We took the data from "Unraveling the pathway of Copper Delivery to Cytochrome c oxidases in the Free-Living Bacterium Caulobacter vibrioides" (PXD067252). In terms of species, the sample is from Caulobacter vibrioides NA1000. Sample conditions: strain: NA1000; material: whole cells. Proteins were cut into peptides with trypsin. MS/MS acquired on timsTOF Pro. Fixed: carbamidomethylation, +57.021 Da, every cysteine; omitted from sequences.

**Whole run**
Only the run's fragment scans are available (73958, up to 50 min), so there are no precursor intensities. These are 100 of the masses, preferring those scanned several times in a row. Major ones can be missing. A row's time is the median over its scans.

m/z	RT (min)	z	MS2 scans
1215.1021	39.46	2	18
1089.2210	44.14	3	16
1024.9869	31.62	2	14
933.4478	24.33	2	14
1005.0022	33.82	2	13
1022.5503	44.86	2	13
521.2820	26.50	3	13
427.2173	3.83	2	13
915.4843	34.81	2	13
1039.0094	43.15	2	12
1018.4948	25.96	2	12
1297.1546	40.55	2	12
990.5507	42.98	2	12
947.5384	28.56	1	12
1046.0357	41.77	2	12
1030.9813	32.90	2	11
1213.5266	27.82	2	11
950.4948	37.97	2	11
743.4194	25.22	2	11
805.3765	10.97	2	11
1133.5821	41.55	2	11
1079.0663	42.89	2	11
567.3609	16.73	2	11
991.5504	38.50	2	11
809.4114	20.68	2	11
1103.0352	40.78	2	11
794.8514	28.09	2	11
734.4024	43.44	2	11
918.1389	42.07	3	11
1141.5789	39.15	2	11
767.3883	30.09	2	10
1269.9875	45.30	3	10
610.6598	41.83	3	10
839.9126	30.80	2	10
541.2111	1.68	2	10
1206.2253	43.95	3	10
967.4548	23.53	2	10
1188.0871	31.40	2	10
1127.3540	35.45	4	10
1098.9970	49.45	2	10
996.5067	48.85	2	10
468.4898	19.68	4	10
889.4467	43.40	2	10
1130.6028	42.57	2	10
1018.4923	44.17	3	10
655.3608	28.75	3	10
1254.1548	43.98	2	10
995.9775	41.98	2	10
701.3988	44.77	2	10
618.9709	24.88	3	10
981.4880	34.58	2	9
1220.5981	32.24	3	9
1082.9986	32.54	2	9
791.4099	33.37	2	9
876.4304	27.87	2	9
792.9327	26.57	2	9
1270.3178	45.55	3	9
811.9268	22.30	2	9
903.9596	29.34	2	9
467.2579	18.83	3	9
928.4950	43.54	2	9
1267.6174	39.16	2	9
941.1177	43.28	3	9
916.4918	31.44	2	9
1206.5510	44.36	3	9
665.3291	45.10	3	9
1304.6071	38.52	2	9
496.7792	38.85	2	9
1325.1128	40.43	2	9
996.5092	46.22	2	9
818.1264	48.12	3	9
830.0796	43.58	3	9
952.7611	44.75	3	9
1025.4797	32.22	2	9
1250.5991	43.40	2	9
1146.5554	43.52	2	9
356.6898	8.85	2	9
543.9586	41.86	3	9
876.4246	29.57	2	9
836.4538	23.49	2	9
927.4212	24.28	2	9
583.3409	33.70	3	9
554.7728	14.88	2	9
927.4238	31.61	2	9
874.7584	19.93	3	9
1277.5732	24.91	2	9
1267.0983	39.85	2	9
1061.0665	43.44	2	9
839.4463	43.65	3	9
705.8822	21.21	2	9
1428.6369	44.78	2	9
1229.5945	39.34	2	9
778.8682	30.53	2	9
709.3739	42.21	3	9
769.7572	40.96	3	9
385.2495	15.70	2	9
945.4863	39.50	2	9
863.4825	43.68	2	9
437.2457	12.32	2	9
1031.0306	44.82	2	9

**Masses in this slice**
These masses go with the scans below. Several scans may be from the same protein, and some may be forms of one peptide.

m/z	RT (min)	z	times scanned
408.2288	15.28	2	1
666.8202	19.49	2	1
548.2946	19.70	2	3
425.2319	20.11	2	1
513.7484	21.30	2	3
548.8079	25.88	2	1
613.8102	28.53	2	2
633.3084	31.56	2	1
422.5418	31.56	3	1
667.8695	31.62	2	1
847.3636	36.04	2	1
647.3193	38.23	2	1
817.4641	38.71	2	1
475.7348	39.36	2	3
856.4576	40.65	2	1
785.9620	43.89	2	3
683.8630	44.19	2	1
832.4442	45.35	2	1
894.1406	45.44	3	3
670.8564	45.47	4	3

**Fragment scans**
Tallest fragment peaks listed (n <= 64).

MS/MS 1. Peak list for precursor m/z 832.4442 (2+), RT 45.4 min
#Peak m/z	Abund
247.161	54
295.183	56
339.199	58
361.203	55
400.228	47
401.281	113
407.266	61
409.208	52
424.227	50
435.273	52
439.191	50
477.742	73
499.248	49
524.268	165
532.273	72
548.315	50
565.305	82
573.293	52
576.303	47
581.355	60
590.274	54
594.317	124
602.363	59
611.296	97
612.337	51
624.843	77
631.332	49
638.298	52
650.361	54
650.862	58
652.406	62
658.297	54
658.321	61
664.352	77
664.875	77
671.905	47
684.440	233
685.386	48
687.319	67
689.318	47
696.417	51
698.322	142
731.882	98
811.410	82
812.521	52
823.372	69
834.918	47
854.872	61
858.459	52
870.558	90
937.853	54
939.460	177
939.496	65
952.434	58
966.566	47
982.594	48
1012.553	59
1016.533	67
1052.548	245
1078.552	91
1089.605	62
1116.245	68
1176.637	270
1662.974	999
Likeliest peptide: GLSGPSILQISSYWR (prob. 99%)
Peak identities:
- y8, 1052.548
- y7, 939.460
- y3, 524.268
- y5, 698.322
- b7-H2O, 594.317
- y4, 611.296
- y6, 811.410
- internal-PSILQI, 652.406
- y2, 361.203
- b7, 612.337
- b6, 499.248
- b10, 966.566

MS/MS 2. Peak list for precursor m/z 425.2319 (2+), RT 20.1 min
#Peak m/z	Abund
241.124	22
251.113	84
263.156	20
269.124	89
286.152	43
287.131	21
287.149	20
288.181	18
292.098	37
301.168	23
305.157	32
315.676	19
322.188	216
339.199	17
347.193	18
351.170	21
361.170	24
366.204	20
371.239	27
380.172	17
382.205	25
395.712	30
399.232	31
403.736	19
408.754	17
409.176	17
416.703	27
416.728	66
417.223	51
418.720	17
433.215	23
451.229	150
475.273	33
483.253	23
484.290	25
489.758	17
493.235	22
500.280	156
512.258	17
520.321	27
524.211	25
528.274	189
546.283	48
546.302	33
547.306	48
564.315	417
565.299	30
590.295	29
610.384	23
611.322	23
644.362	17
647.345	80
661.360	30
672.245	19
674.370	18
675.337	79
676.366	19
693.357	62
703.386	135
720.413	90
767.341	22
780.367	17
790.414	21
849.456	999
Likeliest peptide: no reliable match

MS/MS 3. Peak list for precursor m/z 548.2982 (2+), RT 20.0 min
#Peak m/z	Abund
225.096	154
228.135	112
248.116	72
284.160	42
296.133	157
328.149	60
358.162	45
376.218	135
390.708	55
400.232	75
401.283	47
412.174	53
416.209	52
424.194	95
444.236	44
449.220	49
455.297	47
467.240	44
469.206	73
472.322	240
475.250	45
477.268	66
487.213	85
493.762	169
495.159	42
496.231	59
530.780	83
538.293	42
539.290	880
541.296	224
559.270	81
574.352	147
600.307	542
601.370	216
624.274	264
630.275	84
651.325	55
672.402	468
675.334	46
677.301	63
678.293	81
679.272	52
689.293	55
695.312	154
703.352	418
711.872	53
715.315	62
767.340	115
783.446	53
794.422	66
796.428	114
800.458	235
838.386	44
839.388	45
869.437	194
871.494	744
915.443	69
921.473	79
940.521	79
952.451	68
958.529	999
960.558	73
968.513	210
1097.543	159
Likeliest peptide: HSAQAEAILR (prob. 99%)
Peak identities:
- y9, 958.529
- precursor-H2O^2, 539.290
- y8, 871.494
- y6, 672.402
- b6, 624.274
- y4, 472.322
- y7, 800.458
- y5, 601.370
- b3, 296.133
- b2, 225.096
- b7, 695.312
- b4, 424.194
- b7-NH3, 678.293
- y9-H2O, 940.521
- b9, 921.473
- b5^2, 248.116
- b7-H2O, 677.301
- y7-NH3, 783.446
- y3, 401.283
- y4-NH3, 455.297

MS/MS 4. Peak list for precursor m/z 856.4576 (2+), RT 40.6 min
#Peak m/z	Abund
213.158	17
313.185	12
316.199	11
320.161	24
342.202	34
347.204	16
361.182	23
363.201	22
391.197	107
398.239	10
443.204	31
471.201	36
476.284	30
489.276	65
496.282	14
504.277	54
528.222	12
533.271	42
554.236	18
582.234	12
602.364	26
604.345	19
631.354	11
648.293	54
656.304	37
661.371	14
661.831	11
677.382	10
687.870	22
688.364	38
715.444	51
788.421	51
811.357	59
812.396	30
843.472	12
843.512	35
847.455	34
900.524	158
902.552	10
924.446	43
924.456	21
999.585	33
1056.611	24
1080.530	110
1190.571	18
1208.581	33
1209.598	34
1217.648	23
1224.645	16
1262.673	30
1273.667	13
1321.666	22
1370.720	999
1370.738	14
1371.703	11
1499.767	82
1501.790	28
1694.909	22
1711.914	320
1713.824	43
Likeliest peptide: VLEPGCGVGGALLAAATR (prob. 99%)
Peak identities:
- y15, 1370.720
- precursor, 1711.914
- y10, 900.524
- y16, 1499.767
- y5, 489.276
- y7, 715.444
- b6, 656.304
- internal-PGCGV, 471.201
- y9, 843.512
- b3, 342.202
- precursor-H2O^2, 847.455
- y11, 999.585
- b8, 812.396
- y6, 602.364
- y12, 1056.611
- b2, 213.158
- y3, 347.204
- b5, 496.282
- y14, 1273.667
- internal-PGCGVG, 528.222
Another precursor seems to contribute: GVYALQGVLYDATGER [z=2] - b3 320.161, y3 361.182, b4 391.197, y5 533.271, y6 648.293, y7 811.357, y8 924.446, y10 1080.530, y11 1208.581, y12 1321.666

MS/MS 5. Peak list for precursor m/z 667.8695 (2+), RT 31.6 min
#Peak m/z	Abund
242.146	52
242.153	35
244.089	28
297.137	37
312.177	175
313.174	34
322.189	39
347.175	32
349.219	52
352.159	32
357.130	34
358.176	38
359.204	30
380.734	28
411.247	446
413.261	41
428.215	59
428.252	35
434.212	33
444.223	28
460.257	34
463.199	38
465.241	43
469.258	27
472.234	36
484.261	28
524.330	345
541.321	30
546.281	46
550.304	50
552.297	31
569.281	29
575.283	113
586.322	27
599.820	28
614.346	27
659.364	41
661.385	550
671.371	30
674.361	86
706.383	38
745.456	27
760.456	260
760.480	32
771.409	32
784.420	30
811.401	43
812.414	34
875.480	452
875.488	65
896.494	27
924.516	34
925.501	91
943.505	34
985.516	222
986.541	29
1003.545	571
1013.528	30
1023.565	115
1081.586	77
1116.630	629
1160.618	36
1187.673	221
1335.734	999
Likeliest peptide: FALQDVHIVHR (prob. 99%)
Peak identities:
- y9, 1116.630
- y8, 1003.545
- y5, 661.385
- y3, 411.247
- y4, 524.330
- y6, 760.456
- y10, 1187.673
- y2, 312.177
- b9, 1023.565
- b5, 575.283
- b6, 674.361
- y7, 875.488
- internal-ALQD, 428.215
- y9-NH3^2, 550.304
- b7, 811.401
- precursor-NH3^2, 659.364
- b10, 1160.618
- internal-LQ, 242.153
- b4, 460.257
- y6^2, 380.734

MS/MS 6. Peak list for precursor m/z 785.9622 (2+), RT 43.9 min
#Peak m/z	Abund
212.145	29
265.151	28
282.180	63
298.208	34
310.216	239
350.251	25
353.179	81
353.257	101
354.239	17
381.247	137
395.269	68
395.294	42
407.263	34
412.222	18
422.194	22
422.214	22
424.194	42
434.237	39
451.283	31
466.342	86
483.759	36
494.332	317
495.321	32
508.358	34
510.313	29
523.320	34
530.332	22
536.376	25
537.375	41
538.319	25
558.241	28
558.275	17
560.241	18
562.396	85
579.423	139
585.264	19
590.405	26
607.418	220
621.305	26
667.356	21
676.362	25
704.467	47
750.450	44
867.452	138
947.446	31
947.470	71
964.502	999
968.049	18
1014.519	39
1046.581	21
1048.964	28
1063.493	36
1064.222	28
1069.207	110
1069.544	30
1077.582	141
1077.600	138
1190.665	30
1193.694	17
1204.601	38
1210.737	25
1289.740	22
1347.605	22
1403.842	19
Likeliest peptide: APLVLLPPLVMHDR (prob. 99%)
Peak identities:
- y8, 964.502
- b5, 494.332
- b6, 607.418
- y9, 1077.582
- a6, 579.423
- y7, 867.452
- b4, 381.247
- y8-NH3, 947.470
- b3, 282.180
- b7, 704.467
- y13^2, 750.450
- internal-PPLV, 407.263
- y10, 1190.665
- y4, 558.241
- internal-PLVLL, 536.376
- y11, 1289.740

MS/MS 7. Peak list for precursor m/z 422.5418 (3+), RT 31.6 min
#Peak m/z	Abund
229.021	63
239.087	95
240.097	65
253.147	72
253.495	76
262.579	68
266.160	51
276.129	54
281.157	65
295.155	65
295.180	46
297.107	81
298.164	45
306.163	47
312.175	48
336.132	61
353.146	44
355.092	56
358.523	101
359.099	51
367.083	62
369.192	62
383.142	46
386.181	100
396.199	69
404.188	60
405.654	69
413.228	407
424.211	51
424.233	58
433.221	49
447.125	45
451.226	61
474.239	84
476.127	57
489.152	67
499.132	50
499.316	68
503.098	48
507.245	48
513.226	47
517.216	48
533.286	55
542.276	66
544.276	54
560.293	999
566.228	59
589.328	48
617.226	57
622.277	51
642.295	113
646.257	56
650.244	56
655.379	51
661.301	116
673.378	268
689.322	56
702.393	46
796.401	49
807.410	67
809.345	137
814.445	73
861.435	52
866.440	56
Likeliest peptide: FQEGMLFTHR (prob. 99%)
Peak identities:
- y4, 560.293
- y3, 413.228
- y5, 673.378
- internal-FTH, 386.181
- y3-NH3, 396.199
- y4-H2O, 542.276
- y2-NH3, 295.155
- b2, 276.129
- y7, 861.435
- y5-H2O, 655.379
- y2, 312.175

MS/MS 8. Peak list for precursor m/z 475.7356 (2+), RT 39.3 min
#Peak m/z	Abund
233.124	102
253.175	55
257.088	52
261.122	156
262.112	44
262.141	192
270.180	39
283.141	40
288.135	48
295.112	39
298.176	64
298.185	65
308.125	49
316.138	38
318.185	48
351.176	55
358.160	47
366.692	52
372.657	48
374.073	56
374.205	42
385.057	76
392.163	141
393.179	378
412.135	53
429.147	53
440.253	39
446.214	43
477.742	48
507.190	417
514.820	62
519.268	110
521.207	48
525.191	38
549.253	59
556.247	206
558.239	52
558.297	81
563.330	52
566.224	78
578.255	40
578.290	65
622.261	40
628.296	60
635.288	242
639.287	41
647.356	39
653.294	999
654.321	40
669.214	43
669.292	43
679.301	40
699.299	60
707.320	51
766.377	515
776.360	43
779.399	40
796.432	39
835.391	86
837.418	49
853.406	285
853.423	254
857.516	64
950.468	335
Likeliest peptide: none found

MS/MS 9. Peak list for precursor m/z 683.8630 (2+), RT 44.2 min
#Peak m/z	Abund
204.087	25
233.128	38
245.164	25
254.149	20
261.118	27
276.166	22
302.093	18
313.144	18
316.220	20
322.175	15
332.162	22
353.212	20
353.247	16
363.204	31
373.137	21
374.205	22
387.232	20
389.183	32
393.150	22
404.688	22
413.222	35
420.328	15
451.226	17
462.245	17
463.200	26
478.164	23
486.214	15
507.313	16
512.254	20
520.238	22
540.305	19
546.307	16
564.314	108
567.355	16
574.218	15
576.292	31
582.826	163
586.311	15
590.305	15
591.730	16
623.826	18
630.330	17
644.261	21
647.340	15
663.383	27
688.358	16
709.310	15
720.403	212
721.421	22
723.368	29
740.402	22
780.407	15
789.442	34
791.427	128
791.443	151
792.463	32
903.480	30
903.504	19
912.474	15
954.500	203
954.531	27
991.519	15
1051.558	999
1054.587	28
Likeliest peptide: MALPYAGVLEFR (prob. 99%)
Peak identities:
- y9, 1051.558
- y6, 720.403
- y8, 954.500
- y10^2, 582.826
- y7, 791.443
- y4, 564.314
- b4, 413.222
- internal-PYAG, 389.183
- b5, 576.292
- y5, 663.383
- internal-LPY, 374.205
- internal-PYA, 332.162
- y3, 451.226
- y4-H2O, 546.307

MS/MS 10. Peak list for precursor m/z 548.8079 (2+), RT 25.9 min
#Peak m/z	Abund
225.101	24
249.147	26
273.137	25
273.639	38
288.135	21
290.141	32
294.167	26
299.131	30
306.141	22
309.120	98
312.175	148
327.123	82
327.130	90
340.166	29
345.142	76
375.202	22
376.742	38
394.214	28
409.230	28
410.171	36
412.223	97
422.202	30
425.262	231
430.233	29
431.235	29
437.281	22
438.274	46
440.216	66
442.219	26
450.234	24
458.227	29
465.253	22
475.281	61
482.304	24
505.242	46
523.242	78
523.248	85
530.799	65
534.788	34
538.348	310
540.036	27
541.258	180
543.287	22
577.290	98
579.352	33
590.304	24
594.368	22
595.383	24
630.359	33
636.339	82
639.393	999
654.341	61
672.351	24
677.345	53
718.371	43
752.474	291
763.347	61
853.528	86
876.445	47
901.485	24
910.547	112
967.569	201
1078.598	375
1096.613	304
Likeliest peptide: EGGTITLIHR (prob. 99%)
Peak identities:
- y5, 639.393
- y4, 538.348
- precursor, 1096.613
- y6, 752.474
- y3, 425.262
- y9, 967.569
- b6-H2O, 541.258
- y2, 312.175
- y8, 910.547
- b4-H2O, 327.130
- y7, 853.528
- b4, 345.142
- b5-H2O, 440.216
- b7-H2O, 654.341
- y9-H2O^2, 475.281
- y6^2, 376.742
- b5, 458.227
- y2-H2O, 294.167
- b7, 672.351

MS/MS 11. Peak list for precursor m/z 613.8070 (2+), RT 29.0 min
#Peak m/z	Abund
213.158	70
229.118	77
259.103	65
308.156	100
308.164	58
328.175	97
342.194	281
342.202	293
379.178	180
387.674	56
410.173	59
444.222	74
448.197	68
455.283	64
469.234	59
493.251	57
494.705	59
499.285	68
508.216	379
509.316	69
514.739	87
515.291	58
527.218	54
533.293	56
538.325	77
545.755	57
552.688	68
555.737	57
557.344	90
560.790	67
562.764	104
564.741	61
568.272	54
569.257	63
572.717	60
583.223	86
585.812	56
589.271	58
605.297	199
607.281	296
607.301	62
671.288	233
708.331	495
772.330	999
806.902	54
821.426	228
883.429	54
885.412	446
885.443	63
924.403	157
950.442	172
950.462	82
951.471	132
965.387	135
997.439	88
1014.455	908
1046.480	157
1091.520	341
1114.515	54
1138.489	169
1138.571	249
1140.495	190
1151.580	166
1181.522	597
Likeliest peptide: LVEITYEGM(ox)R (prob. 99%)
Peak identities:
- y6, 772.330
- y8, 1014.455
- y6-CH4SO, 708.331
- y7, 885.412
- y4, 508.216
- y5-CH4SO, 607.281
- b3, 342.202
- y5, 671.288
- precursor-NH3^2, 605.297
- y3, 379.178
- y8-NH3, 997.439
- y8-CH4SO, 950.462
- b5-H2O, 538.325
- y4-CH4SO, 444.222
- b2, 213.158
- b4, 455.283

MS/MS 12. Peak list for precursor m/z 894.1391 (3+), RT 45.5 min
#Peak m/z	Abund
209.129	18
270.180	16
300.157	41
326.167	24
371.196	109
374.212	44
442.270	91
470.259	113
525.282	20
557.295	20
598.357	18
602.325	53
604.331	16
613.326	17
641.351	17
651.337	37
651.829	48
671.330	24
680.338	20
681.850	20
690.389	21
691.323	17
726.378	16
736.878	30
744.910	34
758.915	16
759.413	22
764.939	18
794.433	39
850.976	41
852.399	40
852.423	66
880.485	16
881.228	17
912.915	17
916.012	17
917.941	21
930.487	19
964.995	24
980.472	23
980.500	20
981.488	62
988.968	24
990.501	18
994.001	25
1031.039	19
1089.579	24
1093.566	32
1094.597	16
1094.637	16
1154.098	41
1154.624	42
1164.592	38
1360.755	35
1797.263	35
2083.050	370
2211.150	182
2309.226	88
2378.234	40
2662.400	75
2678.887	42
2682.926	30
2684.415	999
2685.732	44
Likeliest peptide: GLEAVKPGATLGDIGHAIQSYVEAQR (prob. 99%)
Peak identities:
- y20, 2083.050
- y21, 2211.150
- b5, 470.259
- b4, 371.196
- y7, 852.423
- y5, 602.325
- y3, 374.212
- b3, 300.157
- b18^2, 850.976
- b23^2, 1154.098
- b24, 2378.234
- b17^2, 794.433
- y10, 1164.592
- y11^2, 651.337
- y9, 1093.566
- y18^2, 964.995
- y12-NH3^2, 671.330
- b22^2, 1089.579
- y8, 980.472
- b16^2 13C, 759.413
- b15^2, 690.389
- b21-H2O^2, 1031.039
- b6, 598.357
- b16^2, 758.915
- b12, 1094.637

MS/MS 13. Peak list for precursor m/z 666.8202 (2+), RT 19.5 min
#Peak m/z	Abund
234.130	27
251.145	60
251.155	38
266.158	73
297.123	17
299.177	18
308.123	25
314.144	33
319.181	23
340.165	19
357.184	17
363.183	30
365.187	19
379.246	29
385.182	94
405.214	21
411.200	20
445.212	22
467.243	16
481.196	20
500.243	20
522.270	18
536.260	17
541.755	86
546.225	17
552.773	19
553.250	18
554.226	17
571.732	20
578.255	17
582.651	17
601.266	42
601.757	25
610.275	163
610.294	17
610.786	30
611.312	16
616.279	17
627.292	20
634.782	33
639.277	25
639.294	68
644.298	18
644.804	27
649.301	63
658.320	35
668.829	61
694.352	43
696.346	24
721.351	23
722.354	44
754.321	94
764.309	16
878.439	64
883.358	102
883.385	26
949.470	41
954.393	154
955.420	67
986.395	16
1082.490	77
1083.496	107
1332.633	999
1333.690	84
Likeliest peptide: LHKAEDFEGMR (prob. 99%)
Peak identities:
- precursor, 1332.633
- y10^2, 610.275
- y8, 954.393
- y7, 883.358
- y6, 754.321
- y9^2, 541.755
- y9, 1082.490
- y5, 639.294
- b6, 694.352
- y10-H2O^2, 601.266
- b2, 251.155
- precursor-NH3^2, 658.320
- y3, 363.183
- b3, 379.246
- y10-NH3^2, 601.757

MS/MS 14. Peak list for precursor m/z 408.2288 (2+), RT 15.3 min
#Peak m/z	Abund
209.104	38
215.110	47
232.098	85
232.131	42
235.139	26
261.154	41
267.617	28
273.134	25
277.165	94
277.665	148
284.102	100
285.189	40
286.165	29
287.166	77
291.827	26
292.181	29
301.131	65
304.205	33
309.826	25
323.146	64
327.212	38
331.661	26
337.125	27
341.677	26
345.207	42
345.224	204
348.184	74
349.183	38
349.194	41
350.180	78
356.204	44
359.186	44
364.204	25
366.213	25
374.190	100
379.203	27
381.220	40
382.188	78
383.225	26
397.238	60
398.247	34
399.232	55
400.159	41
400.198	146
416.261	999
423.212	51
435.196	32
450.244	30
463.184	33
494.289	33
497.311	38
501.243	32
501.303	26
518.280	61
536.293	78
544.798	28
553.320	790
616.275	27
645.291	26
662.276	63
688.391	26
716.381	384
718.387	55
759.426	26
Likeliest peptide: VYHALGR (prob. 99%)
Peak identities:
- y4, 416.261
- y5, 553.320
- y6, 716.381
- y3, 345.224
- b3, 400.198
- y5^2, 277.165
- y6-NH3^2, 350.180
- b3-H2O, 382.188
- y5-NH3, 536.293
- internal-YH, 301.131
- y2-NH3, 215.110
- internal-HA, 209.104
- y3-H2O, 327.212
- internal-YH-CO, 273.134

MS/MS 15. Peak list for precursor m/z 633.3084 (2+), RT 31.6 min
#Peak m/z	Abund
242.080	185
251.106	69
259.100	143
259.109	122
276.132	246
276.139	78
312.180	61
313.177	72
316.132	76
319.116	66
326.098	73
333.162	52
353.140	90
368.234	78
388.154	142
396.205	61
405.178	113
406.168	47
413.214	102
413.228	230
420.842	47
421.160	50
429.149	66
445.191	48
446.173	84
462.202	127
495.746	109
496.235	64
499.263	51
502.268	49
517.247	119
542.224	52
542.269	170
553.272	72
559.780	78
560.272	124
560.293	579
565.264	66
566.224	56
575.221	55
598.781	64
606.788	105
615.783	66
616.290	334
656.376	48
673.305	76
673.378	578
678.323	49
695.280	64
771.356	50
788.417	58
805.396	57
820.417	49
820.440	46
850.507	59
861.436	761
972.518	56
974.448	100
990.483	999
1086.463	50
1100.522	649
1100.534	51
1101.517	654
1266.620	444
The same neutral mass as scan 7, in a different charge state and at about the same time. Shared peaks include that scan's b2, y2, y3, y4, y5 and y7.
Likeliest peptide: FQEGMLFTHR (prob. 99%)
Peak identities:
- y8, 990.483
- y7, 861.436
- y9-NH3, 1101.517
- y4, 560.293
- y5, 673.378
- b2, 276.132
- y3, 413.228
- b3-NH3, 388.154
- b4, 462.202
- b2-NH3, 259.109
- b3, 405.178
- y8^2, 495.746
- internal-QEGM, 446.173
- y9^2, 559.780
- y2, 312.180
- y3-NH3, 396.205
- b5-H2O, 575.221
- y9-H2O, 1100.534

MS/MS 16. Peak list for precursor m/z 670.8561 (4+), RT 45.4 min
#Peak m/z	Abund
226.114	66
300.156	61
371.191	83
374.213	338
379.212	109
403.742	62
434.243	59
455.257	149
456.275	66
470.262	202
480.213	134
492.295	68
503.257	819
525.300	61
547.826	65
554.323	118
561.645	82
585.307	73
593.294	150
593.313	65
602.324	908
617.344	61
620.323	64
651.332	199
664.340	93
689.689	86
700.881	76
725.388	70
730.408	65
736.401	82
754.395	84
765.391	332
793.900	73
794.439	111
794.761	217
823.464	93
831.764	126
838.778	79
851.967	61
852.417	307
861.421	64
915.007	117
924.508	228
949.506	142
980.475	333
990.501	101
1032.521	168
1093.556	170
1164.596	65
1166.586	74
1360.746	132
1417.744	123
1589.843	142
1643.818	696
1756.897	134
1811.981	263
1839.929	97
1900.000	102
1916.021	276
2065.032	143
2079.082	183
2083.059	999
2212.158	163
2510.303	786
The same neutral mass as scan 12, in a different charge state and at about the same time. Recurring here: that scan's y3, y5, y7, y8, y9, y10, y11^2 and y20.
Likeliest peptide: GLEAVKPGATLGDIGHAIQSYVEAQR (prob. 99%)
Peak identities:
- y20, 2083.059
- y5, 602.324
- y4, 503.257
- y24, 2510.303
- y15, 1643.818
- y3, 374.213
- y8, 980.475
- y6, 765.391
- y7, 852.417
- b20, 1916.021
- b19-NH3, 1811.981
- b10, 924.508
- b5, 470.262
- y11^2, 651.332
- b21, 2079.082
- y9, 1093.556
- y20-H2O, 2065.032
- b20-H2O^2, 949.506
- y16, 1756.897
- b19^2, 915.007
- b17^2, 794.439
- y17-H2O, 1839.929
- b9, 823.464
- b4, 371.191
- y5-NH3, 585.307
- y14^2, 793.900
- y10, 1164.596
- b3, 300.156

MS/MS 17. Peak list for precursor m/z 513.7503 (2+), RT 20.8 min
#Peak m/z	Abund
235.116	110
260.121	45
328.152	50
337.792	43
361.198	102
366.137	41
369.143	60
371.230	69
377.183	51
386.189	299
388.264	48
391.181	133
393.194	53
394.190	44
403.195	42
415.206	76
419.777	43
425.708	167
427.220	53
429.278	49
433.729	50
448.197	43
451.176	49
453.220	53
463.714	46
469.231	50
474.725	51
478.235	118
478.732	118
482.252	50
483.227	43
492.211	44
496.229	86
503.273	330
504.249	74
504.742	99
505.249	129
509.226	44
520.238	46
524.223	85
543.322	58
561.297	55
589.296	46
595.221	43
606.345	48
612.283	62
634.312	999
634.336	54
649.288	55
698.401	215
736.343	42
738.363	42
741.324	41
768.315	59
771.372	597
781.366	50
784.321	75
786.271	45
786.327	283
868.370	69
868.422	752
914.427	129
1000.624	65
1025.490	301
Likeliest peptide: ASPHMAAWR (prob. 99%)
Peak identities:
- y5, 634.312
- y7, 868.422
- y6, 771.372
- y4, 503.273
- y6^2, 386.189
- y8^2, 478.235
- y8^2 13C, 478.732
- y2, 361.198
- precursor-H2O^2, 504.742
- a5, 496.229
- b5, 524.223
- y3-NH3, 415.206
- y8-H2O^2, 469.231

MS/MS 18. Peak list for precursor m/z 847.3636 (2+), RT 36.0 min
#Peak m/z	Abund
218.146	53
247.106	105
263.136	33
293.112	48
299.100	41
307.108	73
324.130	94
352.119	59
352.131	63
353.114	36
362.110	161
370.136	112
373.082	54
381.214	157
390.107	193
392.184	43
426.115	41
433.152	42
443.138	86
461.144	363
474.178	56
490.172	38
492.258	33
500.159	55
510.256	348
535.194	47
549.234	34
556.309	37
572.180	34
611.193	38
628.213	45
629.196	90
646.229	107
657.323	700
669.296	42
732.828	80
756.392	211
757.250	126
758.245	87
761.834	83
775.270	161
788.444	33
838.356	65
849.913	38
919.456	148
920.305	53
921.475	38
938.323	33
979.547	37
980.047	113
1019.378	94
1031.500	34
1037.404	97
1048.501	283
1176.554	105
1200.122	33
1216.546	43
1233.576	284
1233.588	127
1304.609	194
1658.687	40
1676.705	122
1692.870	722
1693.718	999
Likeliest peptide: unknown

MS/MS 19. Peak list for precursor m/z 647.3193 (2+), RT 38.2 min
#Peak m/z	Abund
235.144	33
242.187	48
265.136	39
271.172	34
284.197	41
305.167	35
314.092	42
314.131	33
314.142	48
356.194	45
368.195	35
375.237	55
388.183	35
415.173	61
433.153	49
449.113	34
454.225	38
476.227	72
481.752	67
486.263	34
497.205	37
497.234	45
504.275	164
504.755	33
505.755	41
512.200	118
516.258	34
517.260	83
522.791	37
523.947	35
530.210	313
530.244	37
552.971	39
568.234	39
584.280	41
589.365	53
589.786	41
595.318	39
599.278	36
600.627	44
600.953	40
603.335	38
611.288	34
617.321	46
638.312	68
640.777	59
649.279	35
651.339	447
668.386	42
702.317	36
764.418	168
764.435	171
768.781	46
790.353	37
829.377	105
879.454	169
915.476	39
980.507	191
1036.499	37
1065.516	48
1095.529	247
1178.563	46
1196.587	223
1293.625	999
Likeliest peptide: PTDTDIFESLR (prob. 99%)
Peak identities:
- precursor, 1293.625
- y5, 651.339
- b5, 530.210
- y9, 1095.529
- y10, 1196.587
- y8, 980.507
- y6, 764.435
- y7, 879.454
- y4, 504.275
- b5-H2O, 512.200
- precursor-H2O^2, 638.312
- y8-H2O^2, 481.752
- y3, 375.237
- internal-TDTD, 433.153
- y10-H2O, 1178.563
- y10-H2O^2, 589.786
- b7, 790.353
- y4-H2O, 486.263
- y2-NH3, 271.172
- b3, 314.131

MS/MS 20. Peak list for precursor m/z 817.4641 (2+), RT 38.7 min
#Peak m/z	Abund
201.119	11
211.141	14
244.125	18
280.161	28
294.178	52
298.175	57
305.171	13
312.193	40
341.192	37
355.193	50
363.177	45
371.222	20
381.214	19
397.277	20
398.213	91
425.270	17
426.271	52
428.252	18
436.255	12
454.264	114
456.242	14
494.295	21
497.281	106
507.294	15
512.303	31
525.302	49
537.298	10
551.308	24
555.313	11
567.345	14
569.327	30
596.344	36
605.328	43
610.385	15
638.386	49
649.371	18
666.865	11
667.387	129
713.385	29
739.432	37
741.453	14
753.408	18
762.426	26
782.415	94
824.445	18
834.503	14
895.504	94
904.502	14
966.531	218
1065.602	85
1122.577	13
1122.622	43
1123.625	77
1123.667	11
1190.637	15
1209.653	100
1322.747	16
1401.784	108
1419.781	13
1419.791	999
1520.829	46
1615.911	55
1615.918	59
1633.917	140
Likeliest peptide: LTPLSGVALDAVVGHGK (prob. 99%)
Peak identities:
- y15, 1419.791
- y10, 966.531
- precursor, 1633.917
- y7, 667.387
- internal-PLSGV, 454.264
- y15-H2O, 1401.784
- y5, 497.281
- y13, 1209.653
- y8, 782.415
- y9, 895.504
- y4, 398.213
- y11, 1065.602
- internal-PLS, 298.175
- b3-H2O, 294.178
- internal-PLSG, 355.193
- internal-PLSGVA, 525.302
- y16, 1520.829
- y12, 1122.622
- y13^2, 605.328
- b3, 312.193
- y3, 341.192
- b8, 739.432
- y6, 596.344
- b5, 512.303
- b6, 569.327
- b5-H2O, 494.295
- a4, 397.277
- b4, 425.270
- y14, 1322.747
- b9-H2O, 834.503
- internal-PL, 211.141

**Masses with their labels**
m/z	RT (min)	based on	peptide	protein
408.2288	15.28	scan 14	VYHALGR	Integral membrane protein (A0A0H3C5M9)
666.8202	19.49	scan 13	LHKAEDFEGMR	map
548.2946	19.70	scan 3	HSAQAEAILR	Methyltransferase (A0A0H3C9T1)
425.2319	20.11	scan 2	unassigned	-
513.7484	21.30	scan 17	ASPHMAAWR	Antibiotic biosynthesis monooxygenase family protein (A0A0H3C5D2)
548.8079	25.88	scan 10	EGGTITLIHR	Methyltransferase (A0A0H3C9T1)
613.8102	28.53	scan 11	LVEITYEGM(ox)R	map
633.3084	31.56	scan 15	FQEGMLFTHR	NAD(FAD)-utilizing dehydrogenase (A0A0H3C7P9)
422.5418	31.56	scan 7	FQEGMLFTHR	NAD(FAD)-utilizing dehydrogenase (A0A0H3C7P9)
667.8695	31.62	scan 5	FALQDVHIVHR	moaE
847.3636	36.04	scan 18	unassigned	-
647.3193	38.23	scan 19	PTDTDIFESLR	PadR-family transcriptional regulator (A0A0H3CBB0)
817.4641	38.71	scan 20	LTPLSGVALDAVVGHGK	NAD(FAD)-utilizing dehydrogenase (A0A0H3C7P9)
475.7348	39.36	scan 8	unassigned	-
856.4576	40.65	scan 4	VLEPGCGVGGALLAAATR	Methyltransferase (A0A0H3C9T1)
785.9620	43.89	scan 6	APLVLLPPLVMHDR	Methyltransferase (A0A0H3C9T1)
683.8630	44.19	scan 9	MALPYAGVLEFR	NTF2 superfamily protein (A0A0H3ICS7)
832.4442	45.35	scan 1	GLSGPSILQISSYWR	NAD(FAD)-utilizing dehydrogenase (A0A0H3C7P9)
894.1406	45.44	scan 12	GLEAVKPGATLGDIGHAIQSYVEAQR	map
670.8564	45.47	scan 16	GLEAVKPGATLGDIGHAIQSYVEAQR	map

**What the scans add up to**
- Scans 1, 7, 15 and 20: 3 peptides of NAD(FAD)-utilizing dehydrogenase (CCNA_01545, A0A0H3C7P9). These scans cover residues 204-220 and 223-247 of its 393 residues.
- Scans 3, 4, 6 and 10: 4 peptides of Methyltransferase (CCNA_02199, A0A0H3C9T1). These scans cover residues 46-63, 160-169, 213-226 and 231-240 of its 247 residues.
- Scans 11, 12, 13 and 16: 3 peptides of Methionine aminopeptidase (map, A0A0H3C9X3). These scans cover residues 20-30, 138-147 and 149-174 of its 276 residues.